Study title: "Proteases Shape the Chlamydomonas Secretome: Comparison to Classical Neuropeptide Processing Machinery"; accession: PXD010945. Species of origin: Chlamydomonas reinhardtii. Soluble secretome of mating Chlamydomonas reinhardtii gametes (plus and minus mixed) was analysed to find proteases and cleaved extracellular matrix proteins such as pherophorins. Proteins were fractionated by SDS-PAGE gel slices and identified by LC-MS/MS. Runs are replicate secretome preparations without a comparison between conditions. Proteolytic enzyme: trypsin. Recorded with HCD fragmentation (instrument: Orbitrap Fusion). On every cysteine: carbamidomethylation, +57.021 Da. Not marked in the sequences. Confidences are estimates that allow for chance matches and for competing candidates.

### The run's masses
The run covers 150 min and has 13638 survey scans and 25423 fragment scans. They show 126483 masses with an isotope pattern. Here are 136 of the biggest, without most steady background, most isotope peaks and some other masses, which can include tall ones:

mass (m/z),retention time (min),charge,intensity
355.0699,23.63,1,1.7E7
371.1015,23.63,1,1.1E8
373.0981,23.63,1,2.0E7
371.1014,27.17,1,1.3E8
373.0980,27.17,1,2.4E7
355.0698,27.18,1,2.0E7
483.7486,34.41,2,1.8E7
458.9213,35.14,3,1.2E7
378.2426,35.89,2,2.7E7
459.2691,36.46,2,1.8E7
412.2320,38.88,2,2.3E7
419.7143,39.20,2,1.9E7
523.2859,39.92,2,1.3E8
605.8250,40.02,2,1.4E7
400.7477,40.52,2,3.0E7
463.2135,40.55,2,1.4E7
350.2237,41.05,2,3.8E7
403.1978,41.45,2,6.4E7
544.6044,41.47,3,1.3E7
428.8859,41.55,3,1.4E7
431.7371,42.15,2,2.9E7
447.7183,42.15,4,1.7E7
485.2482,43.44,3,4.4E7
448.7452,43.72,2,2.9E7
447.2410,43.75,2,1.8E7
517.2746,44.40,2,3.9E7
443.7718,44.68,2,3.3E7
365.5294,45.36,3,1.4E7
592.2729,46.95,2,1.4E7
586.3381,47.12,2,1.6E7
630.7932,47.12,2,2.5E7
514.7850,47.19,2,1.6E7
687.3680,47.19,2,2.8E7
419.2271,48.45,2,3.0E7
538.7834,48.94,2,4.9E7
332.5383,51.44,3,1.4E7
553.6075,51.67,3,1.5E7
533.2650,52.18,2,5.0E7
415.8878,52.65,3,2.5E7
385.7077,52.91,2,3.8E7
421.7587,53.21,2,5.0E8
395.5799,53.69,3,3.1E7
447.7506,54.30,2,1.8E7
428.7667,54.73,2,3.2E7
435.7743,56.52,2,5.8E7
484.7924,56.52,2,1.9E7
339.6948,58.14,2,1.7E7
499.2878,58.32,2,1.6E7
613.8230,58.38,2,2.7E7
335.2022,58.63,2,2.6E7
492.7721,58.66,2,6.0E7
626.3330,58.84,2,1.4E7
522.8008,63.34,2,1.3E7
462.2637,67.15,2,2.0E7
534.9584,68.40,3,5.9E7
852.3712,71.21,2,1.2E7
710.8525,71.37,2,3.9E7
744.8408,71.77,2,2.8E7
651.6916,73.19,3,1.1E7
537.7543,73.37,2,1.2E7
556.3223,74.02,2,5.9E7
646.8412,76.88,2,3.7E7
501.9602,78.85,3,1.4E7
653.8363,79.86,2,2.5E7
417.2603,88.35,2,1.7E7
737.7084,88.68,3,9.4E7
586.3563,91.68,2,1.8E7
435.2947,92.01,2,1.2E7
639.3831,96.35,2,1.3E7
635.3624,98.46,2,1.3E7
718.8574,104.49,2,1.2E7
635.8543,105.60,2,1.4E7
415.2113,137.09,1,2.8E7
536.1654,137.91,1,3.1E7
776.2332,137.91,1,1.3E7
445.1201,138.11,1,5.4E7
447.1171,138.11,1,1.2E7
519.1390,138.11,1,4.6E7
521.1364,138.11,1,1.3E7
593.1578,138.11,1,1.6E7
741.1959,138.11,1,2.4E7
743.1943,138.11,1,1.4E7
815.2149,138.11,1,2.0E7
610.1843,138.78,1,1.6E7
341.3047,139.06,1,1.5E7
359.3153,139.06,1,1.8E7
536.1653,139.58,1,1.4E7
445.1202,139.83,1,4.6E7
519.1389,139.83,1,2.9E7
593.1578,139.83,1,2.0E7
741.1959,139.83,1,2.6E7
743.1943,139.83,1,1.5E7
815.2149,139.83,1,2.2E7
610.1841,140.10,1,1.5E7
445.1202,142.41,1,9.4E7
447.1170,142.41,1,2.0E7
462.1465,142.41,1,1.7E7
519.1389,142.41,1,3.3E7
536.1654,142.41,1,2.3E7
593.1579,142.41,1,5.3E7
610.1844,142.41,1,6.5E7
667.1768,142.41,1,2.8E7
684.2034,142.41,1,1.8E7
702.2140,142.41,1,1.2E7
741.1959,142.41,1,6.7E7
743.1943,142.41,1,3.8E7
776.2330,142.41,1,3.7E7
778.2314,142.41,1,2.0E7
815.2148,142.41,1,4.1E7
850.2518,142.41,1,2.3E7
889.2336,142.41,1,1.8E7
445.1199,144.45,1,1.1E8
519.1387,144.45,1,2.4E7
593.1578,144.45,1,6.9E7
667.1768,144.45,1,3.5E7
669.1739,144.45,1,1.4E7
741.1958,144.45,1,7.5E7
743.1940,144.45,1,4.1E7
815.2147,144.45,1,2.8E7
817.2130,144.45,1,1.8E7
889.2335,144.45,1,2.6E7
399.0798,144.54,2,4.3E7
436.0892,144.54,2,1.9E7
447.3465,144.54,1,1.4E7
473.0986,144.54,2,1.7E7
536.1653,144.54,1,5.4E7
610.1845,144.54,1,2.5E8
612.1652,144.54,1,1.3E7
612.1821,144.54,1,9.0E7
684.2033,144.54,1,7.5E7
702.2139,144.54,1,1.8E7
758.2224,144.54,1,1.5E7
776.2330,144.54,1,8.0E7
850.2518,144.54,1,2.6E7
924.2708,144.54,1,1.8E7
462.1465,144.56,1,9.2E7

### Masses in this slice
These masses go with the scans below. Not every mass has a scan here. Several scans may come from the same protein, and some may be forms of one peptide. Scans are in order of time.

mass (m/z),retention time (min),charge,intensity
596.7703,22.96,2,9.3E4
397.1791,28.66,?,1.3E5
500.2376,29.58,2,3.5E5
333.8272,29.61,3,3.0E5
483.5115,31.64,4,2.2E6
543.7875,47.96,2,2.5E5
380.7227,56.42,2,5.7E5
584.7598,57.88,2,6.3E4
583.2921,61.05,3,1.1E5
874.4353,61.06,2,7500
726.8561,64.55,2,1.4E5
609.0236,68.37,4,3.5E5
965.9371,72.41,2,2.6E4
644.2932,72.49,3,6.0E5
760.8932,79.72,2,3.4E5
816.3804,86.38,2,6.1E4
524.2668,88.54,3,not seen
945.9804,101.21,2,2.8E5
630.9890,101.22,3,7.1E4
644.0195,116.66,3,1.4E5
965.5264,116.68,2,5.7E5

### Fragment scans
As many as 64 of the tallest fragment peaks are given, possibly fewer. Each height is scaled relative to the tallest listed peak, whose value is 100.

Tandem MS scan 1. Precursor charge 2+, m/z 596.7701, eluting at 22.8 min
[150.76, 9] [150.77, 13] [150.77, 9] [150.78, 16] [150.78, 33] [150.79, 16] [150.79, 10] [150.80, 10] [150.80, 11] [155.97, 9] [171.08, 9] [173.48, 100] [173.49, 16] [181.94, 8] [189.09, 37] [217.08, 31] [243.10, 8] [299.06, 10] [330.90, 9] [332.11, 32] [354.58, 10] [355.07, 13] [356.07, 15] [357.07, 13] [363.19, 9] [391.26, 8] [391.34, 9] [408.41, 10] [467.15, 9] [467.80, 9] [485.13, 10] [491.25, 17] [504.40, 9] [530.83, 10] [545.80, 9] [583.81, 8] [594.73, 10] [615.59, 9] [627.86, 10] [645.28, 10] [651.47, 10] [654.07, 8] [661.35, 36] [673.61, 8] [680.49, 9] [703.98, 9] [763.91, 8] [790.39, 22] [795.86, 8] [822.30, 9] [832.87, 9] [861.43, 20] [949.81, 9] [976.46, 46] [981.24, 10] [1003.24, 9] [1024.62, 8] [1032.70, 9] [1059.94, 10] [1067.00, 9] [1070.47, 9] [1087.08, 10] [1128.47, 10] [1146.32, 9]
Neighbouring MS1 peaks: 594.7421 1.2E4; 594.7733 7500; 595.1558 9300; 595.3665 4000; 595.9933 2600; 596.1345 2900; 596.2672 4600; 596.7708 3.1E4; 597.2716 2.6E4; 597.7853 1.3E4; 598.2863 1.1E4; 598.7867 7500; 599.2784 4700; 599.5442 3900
Peptide call: SEDAEGLQESK (0.99)
Identified fragments:
[150.76, 9][n/a] [150.77, 13][n/a] [150.77, 9][n/a] [150.78, 16][n/a] [150.78, 33][n/a] [150.79, 16][n/a] [150.79, 10][n/a] [150.80, 10][n/a] [150.80, 11][n/a] [155.97, 9][n/a] [171.08, 9][n/a] [173.48, 100][n/a] [173.49, 16][n/a] [181.94, 8][n/a] [189.09, 37][a2] [217.08, 31][b2] [243.10, 8][n/a] [299.06, 10][n/a] [330.90, 9][n/a] [332.11, 32][b3] [354.58, 10][n/a] [355.07, 13][n/a] [356.07, 15][n/a] [357.07, 13][n/a] [363.19, 9][y3] [391.26, 8][n/a] [391.34, 9][n/a] [408.41, 10][n/a] [467.15, 9][n/a] [467.80, 9][n/a] [485.13, 10][n/a] [491.25, 17][y4] [504.40, 9][n/a] [530.83, 10][n/a] [545.80, 9][n/a] [583.81, 8][n/a] [594.73, 10][n/a] [615.59, 9][n/a] [627.86, 10][n/a] [645.28, 10][n/a] [651.47, 10][n/a] [654.07, 8][n/a] [661.35, 36][y6] [673.61, 8][n/a] [680.49, 9][n/a] [703.98, 9][n/a] [763.91, 8][n/a] [790.39, 22][y7] [795.86, 8][n/a] [822.30, 9][n/a] [832.87, 9][n/a] [861.43, 20][y8] [949.81, 9][n/a] [976.46, 46][y9] [981.24, 10][n/a] [1003.24, 9][n/a] [1024.62, 8][n/a] [1032.70, 9][n/a] [1059.94, 10][n/a] [1067.00, 9][n/a] [1070.47, 9][n/a] [1087.08, 10][n/a] [1128.47, 10][n/a] [1146.32, 9][n/a]

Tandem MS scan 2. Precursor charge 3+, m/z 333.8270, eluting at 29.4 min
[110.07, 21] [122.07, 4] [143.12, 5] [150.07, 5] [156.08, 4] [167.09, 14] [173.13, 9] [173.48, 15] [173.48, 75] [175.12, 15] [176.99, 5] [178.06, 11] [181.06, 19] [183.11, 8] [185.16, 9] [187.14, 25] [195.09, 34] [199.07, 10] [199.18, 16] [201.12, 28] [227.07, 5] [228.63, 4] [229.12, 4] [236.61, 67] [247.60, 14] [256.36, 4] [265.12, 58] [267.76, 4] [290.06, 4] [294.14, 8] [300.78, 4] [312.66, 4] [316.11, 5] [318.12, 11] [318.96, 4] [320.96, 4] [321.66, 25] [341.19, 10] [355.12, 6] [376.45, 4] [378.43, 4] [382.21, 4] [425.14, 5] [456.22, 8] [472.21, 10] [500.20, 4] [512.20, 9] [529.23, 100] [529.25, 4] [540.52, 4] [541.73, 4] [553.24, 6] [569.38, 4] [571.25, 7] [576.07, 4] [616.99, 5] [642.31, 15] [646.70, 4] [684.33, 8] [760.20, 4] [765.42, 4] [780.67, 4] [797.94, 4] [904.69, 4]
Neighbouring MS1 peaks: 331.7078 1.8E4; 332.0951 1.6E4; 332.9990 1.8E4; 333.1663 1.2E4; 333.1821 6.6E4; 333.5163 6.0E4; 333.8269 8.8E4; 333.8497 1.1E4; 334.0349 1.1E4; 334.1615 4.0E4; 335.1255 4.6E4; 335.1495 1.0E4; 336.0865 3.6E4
Peptide call: EDLIGHCR (0.98)
Identified fragments:
[110.07, 21][immonium H] [122.07, 4][n/a] [143.12, 5][n/a] [150.07, 5][n/a] [156.08, 4][n/a] [167.09, 14][GH-CO internal] [173.13, 9][n/a] [173.48, 15][n/a] [173.48, 75][n/a] [175.12, 15][y1] [176.99, 5][n/a] [178.06, 11][n/a] [181.06, 19][n/a] [183.11, 8][n/a] [185.16, 9][n/a] [187.14, 25][n/a] [195.09, 34][GH internal] [199.07, 10][n/a] [199.18, 16][n/a] [201.12, 28][DL-CO internal] [227.07, 5][b2-H2O] [228.63, 4][n/a] [229.12, 4][DL internal] [236.61, 67][y3²⁺] [247.60, 14][n/a] [256.36, 4][n/a] [265.12, 58][y4²⁺] [267.76, 4][n/a] [290.06, 4][n/a] [294.14, 8][n/a] [300.78, 4][n/a] [312.66, 4][n/a] [316.11, 5][n/a] [318.12, 11][y2-NH3] [318.96, 4][n/a] [320.96, 4][n/a] [321.66, 25][y5²⁺] [341.19, 10][n/a] [355.12, 6][GHC internal] [376.45, 4][n/a] [378.43, 4][n/a] [382.21, 4][n/a] [425.14, 5][n/a] [456.22, 8][n/a] [472.21, 10][y3] [500.20, 4][n/a] [512.20, 9][y4-NH3] [529.23, 100][y4] [529.25, 4][n/a] [540.52, 4][n/a] [541.73, 4][n/a] [553.24, 6][n/a] [569.38, 4][n/a] [571.25, 7][n/a] [576.07, 4][n/a] [616.99, 5][n/a] [642.31, 15][y5] [646.70, 4][n/a] [684.33, 8][n/a] [760.20, 4][n/a] [765.42, 4][n/a] [780.67, 4][n/a] [797.94, 4][n/a] [904.69, 4][n/a]

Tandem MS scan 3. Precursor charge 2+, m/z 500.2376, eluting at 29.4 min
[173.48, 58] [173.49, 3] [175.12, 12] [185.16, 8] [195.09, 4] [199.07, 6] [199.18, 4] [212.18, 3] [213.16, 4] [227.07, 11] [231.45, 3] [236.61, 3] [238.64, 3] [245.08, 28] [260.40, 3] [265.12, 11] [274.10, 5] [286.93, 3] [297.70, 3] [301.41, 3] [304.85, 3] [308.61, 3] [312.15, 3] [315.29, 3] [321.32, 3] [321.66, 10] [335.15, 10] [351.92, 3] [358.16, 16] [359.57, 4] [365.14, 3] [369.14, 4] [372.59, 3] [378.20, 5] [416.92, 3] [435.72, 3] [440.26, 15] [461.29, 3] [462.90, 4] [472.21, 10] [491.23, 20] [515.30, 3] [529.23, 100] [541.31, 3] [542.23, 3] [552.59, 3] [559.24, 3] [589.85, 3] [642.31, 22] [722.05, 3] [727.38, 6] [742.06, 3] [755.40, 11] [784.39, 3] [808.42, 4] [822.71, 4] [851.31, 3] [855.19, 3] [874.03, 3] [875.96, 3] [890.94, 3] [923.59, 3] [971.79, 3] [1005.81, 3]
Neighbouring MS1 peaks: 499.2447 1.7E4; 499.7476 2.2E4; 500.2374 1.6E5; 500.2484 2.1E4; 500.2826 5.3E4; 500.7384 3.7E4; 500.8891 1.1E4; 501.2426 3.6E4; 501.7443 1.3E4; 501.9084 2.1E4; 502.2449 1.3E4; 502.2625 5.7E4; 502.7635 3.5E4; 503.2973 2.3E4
The same neutral mass as scan 2, in a different charge state and at about the same time. The peaks in common include that scan's y1, y3, y4, y4²⁺, y5 and y5²⁺.
Peptide call: EDLIGHCR (0.99)
Identified fragments:
[173.48, 58][n/a] [173.49, 3][n/a] [175.12, 12][y1] [185.16, 8][n/a] [195.09, 4][GH internal] [199.07, 6][n/a] [199.18, 4][n/a] [212.18, 3][n/a] [213.16, 4][n/a] [227.07, 11][b2-H2O] [231.45, 3][n/a] [236.61, 3][n/a] [238.64, 3][n/a] [245.08, 28][b2] [260.40, 3][n/a] [265.12, 11][y4²⁺] [274.10, 5][n/a] [286.93, 3][n/a] [297.70, 3][n/a] [301.41, 3][n/a] [304.85, 3][n/a] [308.61, 3][n/a] [312.15, 3][n/a] [315.29, 3][n/a] [321.32, 3][n/a] [321.66, 10][y5²⁺] [335.15, 10][y2] [351.92, 3][n/a] [358.16, 16][b3] [359.57, 4][n/a] [365.14, 3][n/a] [369.14, 4][n/a] [372.59, 3][n/a] [378.20, 5][y6²⁺] [416.92, 3][n/a] [435.72, 3][y7²⁺] [440.26, 15][n/a] [461.29, 3][n/a] [462.90, 4][n/a] [472.21, 10][y3] [491.23, 20][parent-H2O²⁺] [515.30, 3][n/a] [529.23, 100][y4] [541.31, 3][n/a] [542.23, 3][n/a] [552.59, 3][n/a] [559.24, 3][n/a] [589.85, 3][n/a] [642.31, 22][y5] [722.05, 3][n/a] [727.38, 6][n/a] [742.06, 3][n/a] [755.40, 11][y6] [784.39, 3][n/a] [808.42, 4][n/a] [822.71, 4][n/a] [851.31, 3][n/a] [855.19, 3][n/a] [874.03, 3][n/a] [875.96, 3][n/a] [890.94, 3][n/a] [923.59, 3][n/a] [971.79, 3][n/a] [1005.81, 3][n/a]

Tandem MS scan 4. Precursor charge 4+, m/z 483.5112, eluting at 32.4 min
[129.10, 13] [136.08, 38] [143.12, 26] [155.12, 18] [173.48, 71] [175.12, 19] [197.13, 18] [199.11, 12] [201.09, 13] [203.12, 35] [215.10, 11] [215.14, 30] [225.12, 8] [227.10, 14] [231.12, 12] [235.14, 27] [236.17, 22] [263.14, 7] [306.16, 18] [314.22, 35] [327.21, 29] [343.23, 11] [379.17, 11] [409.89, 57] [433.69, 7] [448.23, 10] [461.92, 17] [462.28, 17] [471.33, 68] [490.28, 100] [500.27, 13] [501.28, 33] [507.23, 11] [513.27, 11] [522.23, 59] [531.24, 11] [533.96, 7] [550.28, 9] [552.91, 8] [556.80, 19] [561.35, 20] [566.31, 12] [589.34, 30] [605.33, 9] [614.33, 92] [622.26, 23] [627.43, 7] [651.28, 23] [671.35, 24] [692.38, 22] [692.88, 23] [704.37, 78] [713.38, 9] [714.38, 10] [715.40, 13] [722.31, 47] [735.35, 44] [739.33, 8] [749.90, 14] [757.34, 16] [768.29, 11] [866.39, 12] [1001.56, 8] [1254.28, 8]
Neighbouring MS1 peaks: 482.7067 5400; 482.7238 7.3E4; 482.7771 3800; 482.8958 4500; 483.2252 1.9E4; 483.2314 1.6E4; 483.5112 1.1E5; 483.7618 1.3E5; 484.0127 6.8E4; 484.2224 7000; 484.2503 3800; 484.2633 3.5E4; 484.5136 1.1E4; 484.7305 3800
Peptide call: unassigned

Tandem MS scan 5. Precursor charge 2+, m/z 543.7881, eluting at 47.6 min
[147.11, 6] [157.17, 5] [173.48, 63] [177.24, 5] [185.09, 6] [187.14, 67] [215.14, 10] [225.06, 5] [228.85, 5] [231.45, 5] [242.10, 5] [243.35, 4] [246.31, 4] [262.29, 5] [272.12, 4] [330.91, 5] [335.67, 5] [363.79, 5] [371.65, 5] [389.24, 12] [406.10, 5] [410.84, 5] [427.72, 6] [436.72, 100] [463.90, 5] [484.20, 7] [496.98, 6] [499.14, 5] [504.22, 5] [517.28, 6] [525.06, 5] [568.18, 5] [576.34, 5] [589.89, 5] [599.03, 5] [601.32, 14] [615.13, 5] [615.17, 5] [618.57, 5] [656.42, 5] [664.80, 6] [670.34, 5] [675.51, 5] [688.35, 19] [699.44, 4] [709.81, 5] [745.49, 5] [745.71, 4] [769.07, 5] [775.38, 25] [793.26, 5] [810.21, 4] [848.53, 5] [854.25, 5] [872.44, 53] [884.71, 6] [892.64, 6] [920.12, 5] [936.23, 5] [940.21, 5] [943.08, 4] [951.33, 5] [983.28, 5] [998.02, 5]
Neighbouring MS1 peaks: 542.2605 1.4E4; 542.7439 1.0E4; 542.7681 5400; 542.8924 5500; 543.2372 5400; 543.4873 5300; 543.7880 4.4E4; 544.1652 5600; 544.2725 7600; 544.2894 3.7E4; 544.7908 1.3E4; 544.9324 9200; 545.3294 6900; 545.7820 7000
Peptide call: TIPSSPDLEK (0.99)
Identified fragments:
[147.11, 6][y1] [157.17, 5][n/a] [173.48, 63][n/a] [177.24, 5][n/a] [185.09, 6][PS internal] [187.14, 67][a2] [215.14, 10][b2] [225.06, 5][n/a] [228.85, 5][n/a] [231.45, 5][n/a] [242.10, 5][n/a] [243.35, 4][n/a] [246.31, 4][n/a] [262.29, 5][n/a] [272.12, 4][PSS internal] [330.91, 5][n/a] [335.67, 5][y6-H2O²⁺] [363.79, 5][n/a] [371.65, 5][n/a] [389.24, 12][y3] [406.10, 5][n/a] [410.84, 5][n/a] [427.72, 6][y8-H2O²⁺] [436.72, 100][y8²⁺] [463.90, 5][n/a] [484.20, 7][PSSPD internal] [496.98, 6][n/a] [499.14, 5][n/a] [504.22, 5][n/a] [517.28, 6][n/a] [525.06, 5][n/a] [568.18, 5][n/a] [576.34, 5][n/a] [589.89, 5][n/a] [599.03, 5][n/a] [601.32, 14][y5] [615.13, 5][n/a] [615.17, 5][n/a] [618.57, 5][n/a] [656.42, 5][n/a] [664.80, 6][n/a] [670.34, 5][y6-H2O] [675.51, 5][n/a] [688.35, 19][y6] [699.44, 4][n/a] [709.81, 5][n/a] [745.49, 5][n/a] [745.71, 4][n/a] [769.07, 5][n/a] [775.38, 25][y7] [793.26, 5][n/a] [810.21, 4][n/a] [848.53, 5][n/a] [854.25, 5][n/a] [872.44, 53][y8] [884.71, 6][n/a] [892.64, 6][n/a] [920.12, 5][n/a] [936.23, 5][n/a] [940.21, 5][n/a] [943.08, 4][n/a] [951.33, 5][n/a] [983.28, 5][n/a] [998.02, 5][n/a]

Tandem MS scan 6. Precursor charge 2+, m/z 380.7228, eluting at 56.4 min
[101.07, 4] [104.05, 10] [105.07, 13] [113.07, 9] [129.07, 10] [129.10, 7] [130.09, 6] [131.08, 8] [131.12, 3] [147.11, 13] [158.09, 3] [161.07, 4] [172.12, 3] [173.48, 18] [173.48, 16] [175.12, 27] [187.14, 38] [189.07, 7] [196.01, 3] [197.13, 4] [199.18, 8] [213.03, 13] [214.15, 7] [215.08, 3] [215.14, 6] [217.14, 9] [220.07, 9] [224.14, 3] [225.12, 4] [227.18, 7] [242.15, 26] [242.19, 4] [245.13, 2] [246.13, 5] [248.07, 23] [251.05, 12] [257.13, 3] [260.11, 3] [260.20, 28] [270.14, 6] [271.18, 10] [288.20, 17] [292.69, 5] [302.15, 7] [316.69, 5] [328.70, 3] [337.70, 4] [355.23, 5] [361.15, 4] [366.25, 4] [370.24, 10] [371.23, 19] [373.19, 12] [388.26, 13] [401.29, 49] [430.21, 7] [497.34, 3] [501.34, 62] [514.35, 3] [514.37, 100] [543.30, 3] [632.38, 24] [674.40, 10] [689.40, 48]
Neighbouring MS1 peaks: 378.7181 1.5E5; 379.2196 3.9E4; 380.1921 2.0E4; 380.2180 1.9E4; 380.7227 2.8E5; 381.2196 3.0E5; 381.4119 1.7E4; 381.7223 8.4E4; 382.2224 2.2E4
Peptide call: AGMLQLK (0.99)
Identified fragments:
[101.07, 4][a2] [104.05, 10][immonium M] [105.07, 13][n/a] [113.07, 9][n/a] [129.07, 10][b2] [129.10, 7][y1-H2O] [130.09, 6][y1-NH3] [131.08, 8][n/a] [131.12, 3][n/a] [147.11, 13][y1] [158.09, 3][n/a] [161.07, 4][n/a] [172.12, 3][n/a] [173.48, 18][n/a] [173.48, 16][n/a] [175.12, 27][n/a] [187.14, 38][n/a] [189.07, 7][n/a] [196.01, 3][n/a] [197.13, 4][n/a] [199.18, 8][n/a] [213.03, 13][n/a] [214.15, 7][n/a] [215.08, 3][n/a] [215.14, 6][n/a] [217.14, 9][n/a] [220.07, 9][n/a] [224.14, 3][n/a] [225.12, 4][n/a] [227.18, 7][n/a] [242.15, 26][n/a] [242.19, 4][y2-H2O] [245.13, 2][n/a] [246.13, 5][n/a] [248.07, 23][n/a] [251.05, 12][n/a] [257.13, 3][n/a] [260.11, 3][b3] [260.20, 28][y2] [270.14, 6][n/a] [271.18, 10][n/a] [288.20, 17][n/a] [292.69, 5][n/a] [302.15, 7][GML internal] [316.69, 5][y5²⁺] [328.70, 3][n/a] [337.70, 4][n/a] [355.23, 5][LQL internal] [361.15, 4][n/a] [366.25, 4][n/a] [370.24, 10][y3-H2O] [371.23, 19][y3-NH3] [373.19, 12][b4] [388.26, 13][y3] [401.29, 49][n/a] [430.21, 7][GMLQ internal] [497.34, 3][n/a] [501.34, 62][y4] [514.35, 3][n/a] [514.37, 100][n/a] [543.30, 3][n/a] [632.38, 24][y5] [674.40, 10][n/a] [689.40, 48][y6]

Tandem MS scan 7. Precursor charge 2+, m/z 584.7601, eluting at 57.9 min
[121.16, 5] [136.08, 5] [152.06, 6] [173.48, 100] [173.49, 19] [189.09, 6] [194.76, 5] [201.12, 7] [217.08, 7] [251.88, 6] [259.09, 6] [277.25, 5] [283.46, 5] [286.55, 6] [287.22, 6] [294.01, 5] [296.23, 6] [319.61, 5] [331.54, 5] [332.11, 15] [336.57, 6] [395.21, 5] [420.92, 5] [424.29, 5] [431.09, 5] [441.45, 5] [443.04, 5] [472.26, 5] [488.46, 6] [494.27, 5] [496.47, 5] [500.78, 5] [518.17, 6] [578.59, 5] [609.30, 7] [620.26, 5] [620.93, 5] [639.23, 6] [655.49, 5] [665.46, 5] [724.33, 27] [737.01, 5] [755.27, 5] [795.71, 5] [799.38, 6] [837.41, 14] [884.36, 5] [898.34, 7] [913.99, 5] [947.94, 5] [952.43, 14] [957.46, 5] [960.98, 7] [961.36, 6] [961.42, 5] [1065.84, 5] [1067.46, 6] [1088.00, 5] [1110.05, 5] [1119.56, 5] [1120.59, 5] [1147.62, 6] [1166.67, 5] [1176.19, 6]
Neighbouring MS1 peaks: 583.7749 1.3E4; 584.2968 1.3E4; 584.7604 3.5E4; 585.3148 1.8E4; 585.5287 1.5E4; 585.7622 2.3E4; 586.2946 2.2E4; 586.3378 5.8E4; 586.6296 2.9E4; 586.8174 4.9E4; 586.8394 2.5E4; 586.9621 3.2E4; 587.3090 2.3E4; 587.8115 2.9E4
Peptide call: TDDIDDFTAR (0.99)
Identified fragments:
[121.16, 5][n/a] [136.08, 5][n/a] [152.06, 6][n/a] [173.48, 100][n/a] [173.49, 19][n/a] [189.09, 6][a2] [194.76, 5][n/a] [201.12, 7][n/a] [217.08, 7][b2] [251.88, 6][n/a] [259.09, 6][n/a] [277.25, 5][n/a] [283.46, 5][n/a] [286.55, 6][n/a] [287.22, 6][n/a] [294.01, 5][n/a] [296.23, 6][n/a] [319.61, 5][n/a] [331.54, 5][n/a] [332.11, 15][b3] [336.57, 6][n/a] [395.21, 5][n/a] [420.92, 5][n/a] [424.29, 5][n/a] [431.09, 5][n/a] [441.45, 5][n/a] [443.04, 5][n/a] [472.26, 5][n/a] [488.46, 6][n/a] [494.27, 5][y4] [496.47, 5][n/a] [500.78, 5][n/a] [518.17, 6][n/a] [578.59, 5][n/a] [609.30, 7][y5] [620.26, 5][n/a] [620.93, 5][n/a] [639.23, 6][n/a] [655.49, 5][n/a] [665.46, 5][n/a] [724.33, 27][y6] [737.01, 5][n/a] [755.27, 5][n/a] [795.71, 5][n/a] [799.38, 6][n/a] [837.41, 14][y7] [884.36, 5][n/a] [898.34, 7][n/a] [913.99, 5][n/a] [947.94, 5][n/a] [952.43, 14][y8] [957.46, 5][n/a] [960.98, 7][n/a] [961.36, 6][n/a] [961.42, 5][n/a] [1065.84, 5][n/a] [1067.46, 6][y9] [1088.00, 5][n/a] [1110.05, 5][n/a] [1119.56, 5][n/a] [1120.59, 5][n/a] [1147.62, 6][n/a] [1166.67, 5][n/a] [1176.19, 6][n/a]

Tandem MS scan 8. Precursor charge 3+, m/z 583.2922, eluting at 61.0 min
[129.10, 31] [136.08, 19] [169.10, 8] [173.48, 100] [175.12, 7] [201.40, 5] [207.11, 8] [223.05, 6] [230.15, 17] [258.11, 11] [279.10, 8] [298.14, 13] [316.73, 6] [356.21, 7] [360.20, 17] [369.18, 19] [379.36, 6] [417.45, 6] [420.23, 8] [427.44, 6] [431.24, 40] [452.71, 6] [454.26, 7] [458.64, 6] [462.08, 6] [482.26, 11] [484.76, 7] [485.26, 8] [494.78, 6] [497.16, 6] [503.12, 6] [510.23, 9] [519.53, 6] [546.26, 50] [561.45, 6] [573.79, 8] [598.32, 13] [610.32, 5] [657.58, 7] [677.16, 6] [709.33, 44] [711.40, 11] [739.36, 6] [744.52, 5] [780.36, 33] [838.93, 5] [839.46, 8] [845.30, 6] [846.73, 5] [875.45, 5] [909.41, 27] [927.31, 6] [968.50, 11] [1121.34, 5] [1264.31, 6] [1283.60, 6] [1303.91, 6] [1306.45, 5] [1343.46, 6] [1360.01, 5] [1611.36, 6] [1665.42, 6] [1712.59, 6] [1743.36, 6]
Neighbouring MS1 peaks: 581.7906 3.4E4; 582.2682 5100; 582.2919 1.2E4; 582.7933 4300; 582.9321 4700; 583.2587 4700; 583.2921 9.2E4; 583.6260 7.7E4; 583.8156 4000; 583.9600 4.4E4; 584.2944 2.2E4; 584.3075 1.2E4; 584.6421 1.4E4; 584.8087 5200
Peptide call: TKPAEALQEAYDAGQR (0.99)
Identified fragments:
[129.10, 31][n/a] [136.08, 19][immonium Y] [169.10, 8][PA internal] [173.48, 100][n/a] [175.12, 7][y1] [201.40, 5][n/a] [207.11, 8][n/a] [223.05, 6][n/a] [230.15, 17][b2] [258.11, 11][QE internal] [279.10, 8][YD internal] [298.14, 13][PAE internal] [316.73, 6][n/a] [356.21, 7][b7²⁺] [360.20, 17][y3] [369.18, 19][PAEA internal] [379.36, 6][n/a] [417.45, 6][n/a] [420.23, 8][b8²⁺] [427.44, 6][n/a] [431.24, 40][y4] [452.71, 6][n/a] [454.26, 7][n/a] [458.64, 6][n/a] [462.08, 6][n/a] [482.26, 11][PAEAL internal] [484.76, 7][b9²⁺] [485.26, 8][b9²⁺ iso1] [494.78, 6][n/a] [497.16, 6][n/a] [503.12, 6][n/a] [510.23, 9][y9-H2O²⁺] [519.53, 6][n/a] [546.26, 50][y5] [561.45, 6][n/a] [573.79, 8][n/a] [598.32, 13][b6] [610.32, 5][PAEALQ internal] [657.58, 7][n/a] [677.16, 6][n/a] [709.33, 44][y6] [711.40, 11][b7] [739.36, 6][n/a] [744.52, 5][n/a] [780.36, 33][y7] [838.93, 5][n/a] [839.46, 8][b8] [845.30, 6][n/a] [846.73, 5][n/a] [875.45, 5][n/a] [909.41, 27][y8] [927.31, 6][n/a] [968.50, 11][b9] [1121.34, 5][n/a] [1264.31, 6][n/a] [1283.60, 6][n/a] [1303.91, 6][n/a] [1306.45, 5][n/a] [1343.46, 6][n/a] [1360.01, 5][n/a] [1611.36, 6][n/a] [1665.42, 6][n/a] [1712.59, 6][n/a] [1743.36, 6][n/a]

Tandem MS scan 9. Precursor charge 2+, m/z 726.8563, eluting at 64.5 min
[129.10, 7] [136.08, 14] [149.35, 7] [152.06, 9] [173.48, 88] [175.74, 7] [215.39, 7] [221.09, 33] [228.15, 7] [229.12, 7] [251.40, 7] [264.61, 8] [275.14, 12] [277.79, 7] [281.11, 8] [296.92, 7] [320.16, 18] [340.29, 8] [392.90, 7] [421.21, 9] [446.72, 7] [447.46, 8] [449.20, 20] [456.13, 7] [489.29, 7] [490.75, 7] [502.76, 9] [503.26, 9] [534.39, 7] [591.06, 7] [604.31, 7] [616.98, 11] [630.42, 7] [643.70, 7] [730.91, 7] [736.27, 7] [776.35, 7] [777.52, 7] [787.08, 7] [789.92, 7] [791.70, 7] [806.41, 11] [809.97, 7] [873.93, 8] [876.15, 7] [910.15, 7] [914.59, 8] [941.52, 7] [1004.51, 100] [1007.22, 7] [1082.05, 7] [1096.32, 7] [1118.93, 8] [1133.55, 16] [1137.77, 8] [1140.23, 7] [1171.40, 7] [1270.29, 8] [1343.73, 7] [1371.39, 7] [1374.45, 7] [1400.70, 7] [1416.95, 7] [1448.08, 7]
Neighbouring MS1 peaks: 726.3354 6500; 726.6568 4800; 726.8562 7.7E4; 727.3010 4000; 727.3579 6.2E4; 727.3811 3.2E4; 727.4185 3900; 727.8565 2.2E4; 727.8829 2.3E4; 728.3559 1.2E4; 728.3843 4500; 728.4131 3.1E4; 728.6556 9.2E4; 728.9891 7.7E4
Peptide call: YGVEPTECVSLAK (0.90)
Identified fragments:
[129.10, 7][y1-H2O] [136.08, 14][immonium Y] [149.35, 7][n/a] [152.06, 9][n/a] [173.48, 88][n/a] [175.74, 7][n/a] [215.39, 7][n/a] [221.09, 33][b2] [228.15, 7][n/a] [229.12, 7][n/a] [251.40, 7][n/a] [264.61, 8][n/a] [275.14, 12][n/a] [277.79, 7][n/a] [281.11, 8][n/a] [296.92, 7][n/a] [320.16, 18][b3] [340.29, 8][n/a] [392.90, 7][n/a] [421.21, 9][a4] [446.72, 7][n/a] [447.46, 8][n/a] [449.20, 20][b4] [456.13, 7][n/a] [489.29, 7][n/a] [490.75, 7][n/a] [502.76, 9][y9²⁺] [503.26, 9][y9²⁺ iso1] [534.39, 7][n/a] [591.06, 7][n/a] [604.31, 7][n/a] [616.98, 11][n/a] [630.42, 7][n/a] [643.70, 7][n/a] [730.91, 7][n/a] [736.27, 7][n/a] [776.35, 7][b7] [777.52, 7][n/a] [787.08, 7][n/a] [789.92, 7][n/a] [791.70, 7][n/a] [806.41, 11][y7] [809.97, 7][n/a] [873.93, 8][n/a] [876.15, 7][n/a] [910.15, 7][n/a] [914.59, 8][n/a] [941.52, 7][n/a] [1004.51, 100][y9] [1007.22, 7][n/a] [1082.05, 7][n/a] [1096.32, 7][n/a] [1118.93, 8][n/a] [1133.55, 16][y10] [1137.77, 8][n/a] [1140.23, 7][n/a] [1171.40, 7][n/a] [1270.29, 8][n/a] [1343.73, 7][n/a] [1371.39, 7][n/a] [1374.45, 7][n/a] [1400.70, 7][n/a] [1416.95, 7][n/a] [1448.08, 7][n/a]

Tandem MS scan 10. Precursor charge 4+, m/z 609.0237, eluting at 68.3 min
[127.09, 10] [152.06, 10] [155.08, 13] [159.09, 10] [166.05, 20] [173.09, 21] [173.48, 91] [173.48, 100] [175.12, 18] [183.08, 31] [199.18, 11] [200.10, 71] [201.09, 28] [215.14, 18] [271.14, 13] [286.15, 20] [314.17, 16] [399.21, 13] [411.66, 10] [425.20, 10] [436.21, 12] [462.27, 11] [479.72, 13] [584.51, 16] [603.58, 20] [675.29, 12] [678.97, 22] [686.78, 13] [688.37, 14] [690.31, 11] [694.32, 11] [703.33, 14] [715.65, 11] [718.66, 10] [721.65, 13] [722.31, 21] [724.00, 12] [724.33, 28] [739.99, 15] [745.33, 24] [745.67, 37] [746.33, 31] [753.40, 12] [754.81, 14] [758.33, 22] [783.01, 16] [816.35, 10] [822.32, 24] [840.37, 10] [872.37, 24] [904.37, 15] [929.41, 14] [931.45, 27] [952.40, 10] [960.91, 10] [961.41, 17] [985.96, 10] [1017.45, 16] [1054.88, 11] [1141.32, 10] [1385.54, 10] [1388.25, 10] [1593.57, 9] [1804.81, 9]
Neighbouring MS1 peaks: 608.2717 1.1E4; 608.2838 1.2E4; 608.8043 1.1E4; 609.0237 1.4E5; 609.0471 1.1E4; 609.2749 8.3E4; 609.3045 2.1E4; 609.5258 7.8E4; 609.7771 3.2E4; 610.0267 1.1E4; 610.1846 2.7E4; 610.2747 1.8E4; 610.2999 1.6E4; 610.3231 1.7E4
Peptide call: AQAELLNWHGSGM(ox)SIMEM(diox)SHR (0.20); alternatively AQAELLNWHGSGM(ox)SIM(diox)EMSHR (0.15); alternatively other (0.65)
Too few site-determining ions to place the modification firmly.
Identified fragments, taking the likeliest candidate:
[127.09, 10][n/a] [152.06, 10][n/a] [155.08, 13][n/a] [159.09, 10][immonium W] [166.05, 20][n/a] [173.09, 21][n/a] [173.48, 91][n/a] [173.48, 100][n/a] [175.12, 18][y1] [183.08, 31][b2-NH3] [199.18, 11][n/a] [200.10, 71][b2] [201.09, 28][n/a] [215.14, 18][n/a] [271.14, 13][b3] [286.15, 20][n/a] [314.17, 16][AEL internal] [399.21, 13][y3] [411.66, 10][y6²⁺] [425.20, 10][n/a] [436.21, 12][n/a] [462.27, 11][n/a] [479.72, 13][n/a] [584.51, 16][n/a] [603.58, 20][n/a] [675.29, 12][n/a] [678.97, 22][n/a] [686.78, 13][n/a] [688.37, 14][n/a] [690.31, 11][n/a] [694.32, 11][n/a] [703.33, 14][n/a] [715.65, 11][n/a] [718.66, 10][n/a] [721.65, 13][y18³⁺] [722.31, 21][n/a] [724.00, 12][n/a] [724.33, 28][n/a] [739.99, 15][n/a] [745.33, 24][y19³⁺] [745.67, 37][y19³⁺ iso1] [746.33, 31][n/a] [753.40, 12][n/a] [754.81, 14][n/a] [758.33, 22][n/a] [783.01, 16][n/a] [816.35, 10][n/a] [822.32, 24][y6] [840.37, 10][n/a] [872.37, 24][y15-CH4SO²⁺] [904.37, 15][y15²⁺] [929.41, 14][n/a] [931.45, 27][n/a] [952.40, 10][y16-NH3²⁺] [960.91, 10][y16²⁺] [961.41, 17][y16²⁺ iso1] [985.96, 10][n/a] [1017.45, 16][y17²⁺] [1054.88, 11][n/a] [1141.32, 10][n/a] [1385.54, 10][n/a] [1388.25, 10][n/a] [1593.57, 9][n/a] [1804.81, 9][n/a]

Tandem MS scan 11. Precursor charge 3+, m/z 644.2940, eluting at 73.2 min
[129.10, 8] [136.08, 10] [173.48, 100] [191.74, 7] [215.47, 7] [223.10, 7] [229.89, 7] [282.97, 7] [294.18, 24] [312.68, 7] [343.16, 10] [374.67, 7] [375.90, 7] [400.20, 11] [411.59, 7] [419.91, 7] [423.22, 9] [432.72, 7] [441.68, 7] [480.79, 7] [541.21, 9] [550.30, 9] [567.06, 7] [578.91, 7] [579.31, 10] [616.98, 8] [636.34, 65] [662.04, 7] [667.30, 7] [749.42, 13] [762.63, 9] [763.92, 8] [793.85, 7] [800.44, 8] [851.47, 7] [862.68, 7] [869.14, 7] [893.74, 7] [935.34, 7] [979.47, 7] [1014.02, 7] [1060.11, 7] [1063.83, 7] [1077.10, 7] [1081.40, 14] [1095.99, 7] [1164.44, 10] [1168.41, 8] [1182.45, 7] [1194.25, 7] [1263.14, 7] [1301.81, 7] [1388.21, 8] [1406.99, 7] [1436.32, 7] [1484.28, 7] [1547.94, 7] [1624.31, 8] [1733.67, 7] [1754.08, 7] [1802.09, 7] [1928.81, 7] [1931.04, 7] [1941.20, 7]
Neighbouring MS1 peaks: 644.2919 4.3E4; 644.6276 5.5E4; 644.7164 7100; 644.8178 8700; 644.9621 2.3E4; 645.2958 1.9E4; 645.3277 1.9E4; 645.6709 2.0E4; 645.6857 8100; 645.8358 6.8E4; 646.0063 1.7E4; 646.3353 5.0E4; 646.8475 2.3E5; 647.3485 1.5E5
Peptide call: YVHYCDNETIGGVEFK (0.90)
Identified fragments:
[129.10, 8][y1-H2O] [136.08, 10][immonium Y] [173.48, 100][n/a] [191.74, 7][n/a] [215.47, 7][n/a] [223.10, 7][n/a] [229.89, 7][n/a] [282.97, 7][n/a] [294.18, 24][y2] [312.68, 7][n/a] [343.16, 10][GGVE internal] [374.67, 7][n/a] [375.90, 7][n/a] [400.20, 11][b3] [411.59, 7][n/a] [419.91, 7][n/a] [423.22, 9][y3] [432.72, 7][n/a] [441.68, 7][n/a] [480.79, 7][n/a] [541.21, 9][b8²⁺] [550.30, 9][n/a] [567.06, 7][n/a] [578.91, 7][n/a] [579.31, 10][y5] [616.98, 8][n/a] [636.34, 65][y6] [662.04, 7][n/a] [667.30, 7][n/a] [749.42, 13][y7] [762.63, 9][n/a] [763.92, 8][n/a] [793.85, 7][n/a] [800.44, 8][n/a] [851.47, 7][n/a] [862.68, 7][n/a] [869.14, 7][n/a] [893.74, 7][n/a] [935.34, 7][b7-NH3] [979.47, 7][n/a] [1014.02, 7][n/a] [1060.11, 7][n/a] [1063.83, 7][n/a] [1077.10, 7][n/a] [1081.40, 14][b8] [1095.99, 7][n/a] [1164.44, 10][b9-H2O] [1168.41, 8][n/a] [1182.45, 7][b9] [1194.25, 7][n/a] [1263.14, 7][n/a] [1301.81, 7][n/a] [1388.21, 8][n/a] [1406.99, 7][n/a] [1436.32, 7][n/a] [1484.28, 7][n/a] [1547.94, 7][n/a] [1624.31, 8][n/a] [1733.67, 7][n/a] [1754.08, 7][n/a] [1802.09, 7][n/a] [1928.81, 7][n/a] [1931.04, 7][n/a] [1941.20, 7][n/a]

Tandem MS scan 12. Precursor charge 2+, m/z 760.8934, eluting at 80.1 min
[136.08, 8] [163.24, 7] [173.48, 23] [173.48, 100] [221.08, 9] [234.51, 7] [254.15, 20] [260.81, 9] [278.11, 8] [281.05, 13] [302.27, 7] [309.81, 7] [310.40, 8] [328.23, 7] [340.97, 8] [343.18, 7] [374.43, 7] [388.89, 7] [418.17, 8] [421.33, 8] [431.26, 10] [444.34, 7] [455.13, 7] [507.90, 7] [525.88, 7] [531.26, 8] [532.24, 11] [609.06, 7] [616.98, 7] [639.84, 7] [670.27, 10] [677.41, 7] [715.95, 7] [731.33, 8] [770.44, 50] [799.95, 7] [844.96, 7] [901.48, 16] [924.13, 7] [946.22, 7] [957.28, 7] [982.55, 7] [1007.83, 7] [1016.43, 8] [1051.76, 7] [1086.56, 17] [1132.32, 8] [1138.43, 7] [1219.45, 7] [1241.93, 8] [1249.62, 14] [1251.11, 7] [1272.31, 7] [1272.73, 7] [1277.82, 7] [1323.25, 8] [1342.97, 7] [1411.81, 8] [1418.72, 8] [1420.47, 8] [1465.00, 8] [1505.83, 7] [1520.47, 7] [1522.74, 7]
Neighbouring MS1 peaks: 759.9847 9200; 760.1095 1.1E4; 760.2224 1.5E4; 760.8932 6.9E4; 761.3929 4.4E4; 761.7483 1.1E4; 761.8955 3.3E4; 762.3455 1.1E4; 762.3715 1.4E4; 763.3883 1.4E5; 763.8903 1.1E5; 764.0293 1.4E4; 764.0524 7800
Peptide call: ASIYNAMPIEGVQK (0.90)
Identified fragments:
[136.08, 8][immonium Y] [163.24, 7][n/a] [173.48, 23][n/a] [173.48, 100][n/a] [221.08, 9][n/a] [234.51, 7][n/a] [254.15, 20][b3-H2O] [260.81, 9][n/a] [278.11, 8][n/a] [281.05, 13][n/a] [302.27, 7][n/a] [309.81, 7][n/a] [310.40, 8][n/a] [328.23, 7][n/a] [340.97, 8][n/a] [343.18, 7][n/a] [374.43, 7][n/a] [388.89, 7][n/a] [418.17, 8][n/a] [421.33, 8][n/a] [431.26, 10][y4] [444.34, 7][n/a] [455.13, 7][n/a] [507.90, 7][n/a] [525.88, 7][n/a] [531.26, 8][b5-H2O] [532.24, 11][b5-NH3] [609.06, 7][n/a] [616.98, 7][n/a] [639.84, 7][n/a] [670.27, 10][n/a] [677.41, 7][n/a] [715.95, 7][n/a] [731.33, 8][n/a] [770.44, 50][y7] [799.95, 7][n/a] [844.96, 7][n/a] [901.48, 16][y8] [924.13, 7][n/a] [946.22, 7][n/a] [957.28, 7][n/a] [982.55, 7][n/a] [1007.83, 7][n/a] [1016.43, 8][n/a] [1051.76, 7][n/a] [1086.56, 17][y10] [1132.32, 8][n/a] [1138.43, 7][n/a] [1219.45, 7][n/a] [1241.93, 8][n/a] [1249.62, 14][y11] [1251.11, 7][n/a] [1272.31, 7][n/a] [1272.73, 7][n/a] [1277.82, 7][n/a] [1323.25, 8][n/a] [1342.97, 7][n/a] [1411.81, 8][n/a] [1418.72, 8][n/a] [1420.47, 8][n/a] [1465.00, 8][n/a] [1505.83, 7][n/a] [1520.47, 7][n/a] [1522.74, 7][n/a]

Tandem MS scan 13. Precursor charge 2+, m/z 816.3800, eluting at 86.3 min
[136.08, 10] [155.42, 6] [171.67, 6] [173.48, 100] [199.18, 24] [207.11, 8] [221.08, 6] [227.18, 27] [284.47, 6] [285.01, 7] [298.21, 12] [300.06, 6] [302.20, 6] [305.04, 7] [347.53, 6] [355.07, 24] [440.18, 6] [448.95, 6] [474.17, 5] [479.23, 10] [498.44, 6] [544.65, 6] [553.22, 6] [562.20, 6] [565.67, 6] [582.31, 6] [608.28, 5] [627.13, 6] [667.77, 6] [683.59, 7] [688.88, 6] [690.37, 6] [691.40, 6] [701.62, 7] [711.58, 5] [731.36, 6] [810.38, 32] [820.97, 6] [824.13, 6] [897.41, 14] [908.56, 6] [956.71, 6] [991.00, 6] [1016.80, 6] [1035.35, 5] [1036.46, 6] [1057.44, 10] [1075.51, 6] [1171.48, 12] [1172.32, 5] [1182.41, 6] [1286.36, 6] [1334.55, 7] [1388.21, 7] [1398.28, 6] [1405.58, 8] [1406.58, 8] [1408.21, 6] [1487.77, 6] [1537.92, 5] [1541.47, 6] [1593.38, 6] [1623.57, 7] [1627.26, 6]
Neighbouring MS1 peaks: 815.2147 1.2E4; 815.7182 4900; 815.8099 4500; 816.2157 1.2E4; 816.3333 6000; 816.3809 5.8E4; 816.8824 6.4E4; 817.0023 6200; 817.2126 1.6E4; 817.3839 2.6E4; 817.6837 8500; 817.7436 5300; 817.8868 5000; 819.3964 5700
Peptide call: no confident match

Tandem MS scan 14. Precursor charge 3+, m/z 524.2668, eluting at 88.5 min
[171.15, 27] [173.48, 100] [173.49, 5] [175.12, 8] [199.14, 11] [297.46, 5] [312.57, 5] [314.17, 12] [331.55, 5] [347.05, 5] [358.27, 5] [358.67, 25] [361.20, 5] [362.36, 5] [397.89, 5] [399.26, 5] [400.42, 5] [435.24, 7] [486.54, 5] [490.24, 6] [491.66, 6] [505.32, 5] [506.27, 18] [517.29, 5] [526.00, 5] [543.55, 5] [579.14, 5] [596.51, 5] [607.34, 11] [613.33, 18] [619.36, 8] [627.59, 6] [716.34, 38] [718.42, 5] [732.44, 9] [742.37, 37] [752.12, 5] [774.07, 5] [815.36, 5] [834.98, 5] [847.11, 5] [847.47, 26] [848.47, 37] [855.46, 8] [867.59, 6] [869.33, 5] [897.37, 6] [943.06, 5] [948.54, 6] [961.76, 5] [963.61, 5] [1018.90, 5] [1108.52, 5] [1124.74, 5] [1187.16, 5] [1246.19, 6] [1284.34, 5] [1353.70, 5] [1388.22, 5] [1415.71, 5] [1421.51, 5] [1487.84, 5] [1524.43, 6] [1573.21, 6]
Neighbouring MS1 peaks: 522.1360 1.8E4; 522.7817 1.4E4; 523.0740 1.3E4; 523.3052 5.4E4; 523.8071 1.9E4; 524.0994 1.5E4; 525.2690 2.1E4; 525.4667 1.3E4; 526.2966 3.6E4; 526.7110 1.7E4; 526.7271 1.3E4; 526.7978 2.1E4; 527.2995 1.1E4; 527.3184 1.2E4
Peptide call: RVELDELPEEWR (0.99)
Identified fragments:
[171.15, 27][n/a] [173.48, 100][n/a] [173.49, 5][n/a] [175.12, 8][y1] [199.14, 11][n/a] [297.46, 5][n/a] [312.57, 5][n/a] [314.17, 12][n/a] [331.55, 5][n/a] [347.05, 5][n/a] [358.27, 5][n/a] [358.67, 25][y5²⁺] [361.20, 5][y2] [362.36, 5][n/a] [397.89, 5][n/a] [399.26, 5][n/a] [400.42, 5][n/a] [435.24, 7][n/a] [486.54, 5][n/a] [490.24, 6][y3] [491.66, 6][n/a] [505.32, 5][n/a] [506.27, 18][n/a] [517.29, 5][n/a] [526.00, 5][n/a] [543.55, 5][n/a] [579.14, 5][n/a] [596.51, 5][n/a] [607.34, 11][n/a] [613.33, 18][b5] [619.36, 8][n/a] [627.59, 6][n/a] [716.34, 38][y5] [718.42, 5][n/a] [732.44, 9][n/a] [742.37, 37][b6] [752.12, 5][n/a] [774.07, 5][n/a] [815.36, 5][n/a] [834.98, 5][n/a] [847.11, 5][n/a] [847.47, 26][n/a] [848.47, 37][n/a] [855.46, 8][b7] [867.59, 6][n/a] [869.33, 5][n/a] [897.37, 6][n/a] [943.06, 5][n/a] [948.54, 6][n/a] [961.76, 5][n/a] [963.61, 5][n/a] [1018.90, 5][n/a] [1108.52, 5][n/a] [1124.74, 5][n/a] [1187.16, 5][n/a] [1246.19, 6][n/a] [1284.34, 5][n/a] [1353.70, 5][n/a] [1388.22, 5][n/a] [1415.71, 5][n/a] [1421.51, 5][n/a] [1487.84, 5][n/a] [1524.43, 6][n/a] [1573.21, 6][n/a]

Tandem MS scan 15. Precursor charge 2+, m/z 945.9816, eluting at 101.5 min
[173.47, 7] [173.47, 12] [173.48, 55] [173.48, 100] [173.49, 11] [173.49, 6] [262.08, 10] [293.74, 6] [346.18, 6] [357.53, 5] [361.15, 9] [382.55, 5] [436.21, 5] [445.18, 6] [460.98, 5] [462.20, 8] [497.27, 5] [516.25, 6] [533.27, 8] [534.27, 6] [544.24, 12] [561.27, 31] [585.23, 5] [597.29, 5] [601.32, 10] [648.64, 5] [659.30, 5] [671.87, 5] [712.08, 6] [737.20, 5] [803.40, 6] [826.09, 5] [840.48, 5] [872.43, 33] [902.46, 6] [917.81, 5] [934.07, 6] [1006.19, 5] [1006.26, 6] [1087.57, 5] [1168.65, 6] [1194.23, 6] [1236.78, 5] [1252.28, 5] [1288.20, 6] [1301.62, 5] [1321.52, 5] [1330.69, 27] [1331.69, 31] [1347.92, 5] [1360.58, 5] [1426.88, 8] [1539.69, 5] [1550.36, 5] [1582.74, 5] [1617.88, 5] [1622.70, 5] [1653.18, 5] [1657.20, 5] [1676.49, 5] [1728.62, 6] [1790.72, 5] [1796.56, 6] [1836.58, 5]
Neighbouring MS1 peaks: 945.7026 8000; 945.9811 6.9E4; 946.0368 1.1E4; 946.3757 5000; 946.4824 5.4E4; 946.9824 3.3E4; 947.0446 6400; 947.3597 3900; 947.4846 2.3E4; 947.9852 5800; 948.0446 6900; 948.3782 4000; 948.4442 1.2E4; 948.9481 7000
Peptide call: SLM(ox)NVPFTIPSSPDLEK (0.90)
Identified fragments:
[173.47, 7][n/a] [173.47, 12][n/a] [173.48, 55][n/a] [173.48, 100][n/a] [173.49, 11][n/a] [173.49, 6][n/a] [262.08, 10][n/a] [293.74, 6][n/a] [346.18, 6][PFT internal] [357.53, 5][n/a] [361.15, 9][M(ox)NV internal] [382.55, 5][n/a] [436.21, 5][n/a] [445.18, 6][b4-NH3] [460.98, 5][n/a] [462.20, 8][b4] [497.27, 5][b5-CH4SO] [516.25, 6][n/a] [533.27, 8][a5] [534.27, 6][n/a] [544.24, 12][b5-NH3] [561.27, 31][b5] [585.23, 5][n/a] [597.29, 5][PSSPDL internal] [601.32, 10][y5] [648.64, 5][n/a] [659.30, 5][n/a] [671.87, 5][n/a] [712.08, 6][n/a] [737.20, 5][n/a] [803.40, 6][n/a] [826.09, 5][n/a] [840.48, 5][n/a] [872.43, 33][y8] [902.46, 6][y16²⁺] [917.81, 5][n/a] [934.07, 6][n/a] [1006.19, 5][n/a] [1006.26, 6][n/a] [1087.57, 5][n/a] [1168.65, 6][n/a] [1194.23, 6][n/a] [1236.78, 5][n/a] [1252.28, 5][n/a] [1288.20, 6][n/a] [1301.62, 5][n/a] [1321.52, 5][n/a] [1330.69, 27][y12] [1331.69, 31][y12 iso1] [1347.92, 5][n/a] [1360.58, 5][n/a] [1426.88, 8][n/a] [1539.69, 5][n/a] [1550.36, 5][n/a] [1582.74, 5][n/a] [1617.88, 5][n/a] [1622.70, 5][n/a] [1653.18, 5][n/a] [1657.20, 5][n/a] [1676.49, 5][n/a] [1728.62, 6][n/a] [1790.72, 5][n/a] [1796.56, 6][n/a] [1836.58, 5][n/a]

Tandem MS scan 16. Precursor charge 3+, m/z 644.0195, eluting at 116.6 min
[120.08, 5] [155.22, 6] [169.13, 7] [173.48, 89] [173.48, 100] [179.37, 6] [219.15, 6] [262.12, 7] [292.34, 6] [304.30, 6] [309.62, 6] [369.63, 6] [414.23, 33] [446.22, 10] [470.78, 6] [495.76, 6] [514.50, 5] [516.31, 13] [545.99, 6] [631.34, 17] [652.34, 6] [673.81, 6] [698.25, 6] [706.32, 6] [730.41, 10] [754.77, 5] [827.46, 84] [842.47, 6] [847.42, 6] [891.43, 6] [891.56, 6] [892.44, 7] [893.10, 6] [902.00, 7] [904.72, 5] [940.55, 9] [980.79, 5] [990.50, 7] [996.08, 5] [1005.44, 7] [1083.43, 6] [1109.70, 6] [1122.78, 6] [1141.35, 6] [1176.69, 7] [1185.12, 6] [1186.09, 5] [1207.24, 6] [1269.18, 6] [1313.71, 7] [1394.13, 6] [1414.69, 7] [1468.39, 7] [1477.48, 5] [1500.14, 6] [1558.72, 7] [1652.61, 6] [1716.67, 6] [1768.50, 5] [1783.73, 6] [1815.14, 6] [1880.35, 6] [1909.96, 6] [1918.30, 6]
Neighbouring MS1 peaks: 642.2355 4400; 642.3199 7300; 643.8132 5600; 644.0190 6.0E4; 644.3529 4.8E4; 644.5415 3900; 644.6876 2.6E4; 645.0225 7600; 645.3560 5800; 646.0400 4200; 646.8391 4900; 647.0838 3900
Peptide call: VFNFSAGPAVLPVDVLER (0.90)
Identified fragments:
[120.08, 5][immonium F] [155.22, 6][n/a] [169.13, 7][n/a] [173.48, 89][n/a] [173.48, 100][n/a] [179.37, 6][n/a] [219.15, 6][a2] [262.12, 7][n/a] [292.34, 6][n/a] [304.30, 6][n/a] [309.62, 6][n/a] [369.63, 6][n/a] [414.23, 33][y7²⁺] [446.22, 10][n/a] [470.78, 6][y8²⁺] [495.76, 6][n/a] [514.50, 5][n/a] [516.31, 13][y4] [545.99, 6][n/a] [631.34, 17][y5] [652.34, 6][n/a] [673.81, 6][n/a] [698.25, 6][n/a] [706.32, 6][b7-NH3] [730.41, 10][y6] [754.77, 5][n/a] [827.46, 84][y7] [842.47, 6][n/a] [847.42, 6][n/a] [891.43, 6][b9] [891.56, 6][n/a] [892.44, 7][b9 iso1] [893.10, 6][n/a] [902.00, 7][n/a] [904.72, 5][n/a] [940.55, 9][y8] [980.79, 5][n/a] [990.50, 7][b10] [996.08, 5][n/a] [1005.44, 7][n/a] [1083.43, 6][n/a] [1109.70, 6][n/a] [1122.78, 6][n/a] [1141.35, 6][n/a] [1176.69, 7][n/a] [1185.12, 6][n/a] [1186.09, 5][n/a] [1207.24, 6][n/a] [1269.18, 6][n/a] [1313.71, 7][n/a] [1394.13, 6][n/a] [1414.69, 7][n/a] [1468.39, 7][n/a] [1477.48, 5][n/a] [1500.14, 6][n/a] [1558.72, 7][n/a] [1652.61, 6][n/a] [1716.67, 6][n/a] [1768.50, 5][n/a] [1783.73, 6][n/a] [1815.14, 6][n/a] [1880.35, 6][n/a] [1909.96, 6][n/a] [1918.30, 6][n/a]

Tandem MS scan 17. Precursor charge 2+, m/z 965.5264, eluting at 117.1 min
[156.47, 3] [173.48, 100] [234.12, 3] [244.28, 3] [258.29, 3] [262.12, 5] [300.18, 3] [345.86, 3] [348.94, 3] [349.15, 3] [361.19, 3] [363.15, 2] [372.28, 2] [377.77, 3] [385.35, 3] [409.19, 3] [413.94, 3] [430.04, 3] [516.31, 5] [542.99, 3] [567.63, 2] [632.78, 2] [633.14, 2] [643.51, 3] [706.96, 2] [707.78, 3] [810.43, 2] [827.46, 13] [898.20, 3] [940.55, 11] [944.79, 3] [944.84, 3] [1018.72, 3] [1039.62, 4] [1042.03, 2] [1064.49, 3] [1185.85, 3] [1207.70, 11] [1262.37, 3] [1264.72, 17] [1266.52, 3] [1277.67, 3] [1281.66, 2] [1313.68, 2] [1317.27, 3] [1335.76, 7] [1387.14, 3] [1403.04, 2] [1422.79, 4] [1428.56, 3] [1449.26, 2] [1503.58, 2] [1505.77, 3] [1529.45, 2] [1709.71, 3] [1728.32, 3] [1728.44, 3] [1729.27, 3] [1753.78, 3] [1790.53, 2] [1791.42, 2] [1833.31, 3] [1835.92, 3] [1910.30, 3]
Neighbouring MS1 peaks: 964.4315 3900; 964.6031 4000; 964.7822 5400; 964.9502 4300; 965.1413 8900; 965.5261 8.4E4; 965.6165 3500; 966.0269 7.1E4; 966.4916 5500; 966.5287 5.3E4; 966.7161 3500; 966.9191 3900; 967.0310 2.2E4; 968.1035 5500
The same neutral mass as scan 16, at another charge and at about the same time. Recurring here: that scan's y4, y7 and y8.
Peptide call: VFNFSAGPAVLPVDVLER (0.99)
Identified fragments:
[156.47, 3][n/a] [173.48, 100][n/a] [234.12, 3][n/a] [244.28, 3][n/a] [258.29, 3][n/a] [262.12, 5][n/a] [300.18, 3][n/a] [345.86, 3][n/a] [348.94, 3][n/a] [349.15, 3][NFS internal] [361.19, 3][b3] [363.15, 2][n/a] [372.28, 2][n/a] [377.77, 3][n/a] [385.35, 3][n/a] [409.19, 3][FNF internal] [413.94, 3][n/a] [430.04, 3][n/a] [516.31, 5][y4] [542.99, 3][n/a] [567.63, 2][n/a] [632.78, 2][n/a] [633.14, 2][n/a] [643.51, 3][n/a] [706.96, 2][n/a] [707.78, 3][n/a] [810.43, 2][y7-NH3] [827.46, 13][y7] [898.20, 3][n/a] [940.55, 11][y8] [944.79, 3][n/a] [944.84, 3][n/a] [1018.72, 3][n/a] [1039.62, 4][y9] [1042.03, 2][n/a] [1064.49, 3][n/a] [1185.85, 3][n/a] [1207.70, 11][y11] [1262.37, 3][n/a] [1264.72, 17][y12] [1266.52, 3][n/a] [1277.67, 3][n/a] [1281.66, 2][n/a] [1313.68, 2][n/a] [1317.27, 3][n/a] [1335.76, 7][y13] [1387.14, 3][n/a] [1403.04, 2][n/a] [1422.79, 4][y14] [1428.56, 3][n/a] [1449.26, 2][n/a] [1503.58, 2][n/a] [1505.77, 3][n/a] [1529.45, 2][n/a] [1709.71, 3][n/a] [1728.32, 3][n/a] [1728.44, 3][n/a] [1729.27, 3][n/a] [1753.78, 3][n/a] [1790.53, 2][n/a] [1791.42, 2][n/a] [1833.31, 3][n/a] [1835.92, 3][n/a] [1910.30, 3][n/a]

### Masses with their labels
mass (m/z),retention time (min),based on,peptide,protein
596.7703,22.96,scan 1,SEDAEGLQESK,palmitoyl-protein hydrolase (A0A2K3DWL6)
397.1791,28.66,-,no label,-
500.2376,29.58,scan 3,EDLIGHCR,Phosphoserine aminotransferase (A8IH03)
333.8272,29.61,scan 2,EDLIGHCR,Phosphoserine aminotransferase (A8IH03)
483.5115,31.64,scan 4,no label,-
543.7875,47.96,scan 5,TIPSSPDLEK,Phosphoserine aminotransferase (A8IH03)
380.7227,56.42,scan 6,AGMLQLK,Phosphoserine aminotransferase (A8IH03)
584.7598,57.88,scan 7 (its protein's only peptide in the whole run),TDDIDDFTAR,J domain-containing protein (A0A2K3DDL2) (rests on one peptide)
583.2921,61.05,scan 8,TKPAEALQEAYDAGQR,Pyridoxal phosphate homeostasis protein (A0A2K3E5D8)
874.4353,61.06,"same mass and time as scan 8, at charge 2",TKPAEALQEAYDAGQR,Pyridoxal phosphate homeostasis protein (A0A2K3E5D8)
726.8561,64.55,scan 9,YGVEPTECVSLAK,Pyridoxal phosphate homeostasis protein (A0A2K3E5D8)
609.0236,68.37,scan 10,AQAELLNWHGSGM(ox)SIMEM(diox)SHR (only a guess),"Phosphoserine aminotransferase (A8IH03), if the peptide is right"
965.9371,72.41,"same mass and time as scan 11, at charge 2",YVHYCDNETIGGVEFK,Phosphoserine aminotransferase (A8IH03)
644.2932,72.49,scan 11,YVHYCDNETIGGVEFK,Phosphoserine aminotransferase (A8IH03)
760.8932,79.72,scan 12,ASIYNAMPIEGVQK,Phosphoserine aminotransferase (A8IH03)
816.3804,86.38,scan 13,no label,-
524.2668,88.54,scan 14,RVELDELPEEWR,2'-phosphotransferase (A0A2K3DYH6)
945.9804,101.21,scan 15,SLM(ox)NVPFTIPSSPDLEK,Phosphoserine aminotransferase (A8IH03)
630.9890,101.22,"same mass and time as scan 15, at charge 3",SLM(ox)NVPFTIPSSPDLEK,Phosphoserine aminotransferase (A8IH03)
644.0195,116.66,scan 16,VFNFSAGPAVLPVDVLER,Phosphoserine aminotransferase (A8IH03)
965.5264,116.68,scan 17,VFNFSAGPAVLPVDVLER,Phosphoserine aminotransferase (A8IH03)

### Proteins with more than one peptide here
- Scans 2, 3, 5, 6, 11, 12, 15, 16 and 17: 7 peptides of Phosphoserine aminotransferase (CHLRE_07g331550v5, A8IH03). These scans cover residues 49-66, 186-201, 252-259, 337-353, 362-368 and 378-391 of its 405 residues. Scan 10 may belong here too.
- Scans 8 and 9: 2 peptides of Pyridoxal phosphate homeostasis protein (CHLRE_01g010848v5, A0A2K3E5D8). These scans cover residues 38-53 and 141-153 of its 248 residues.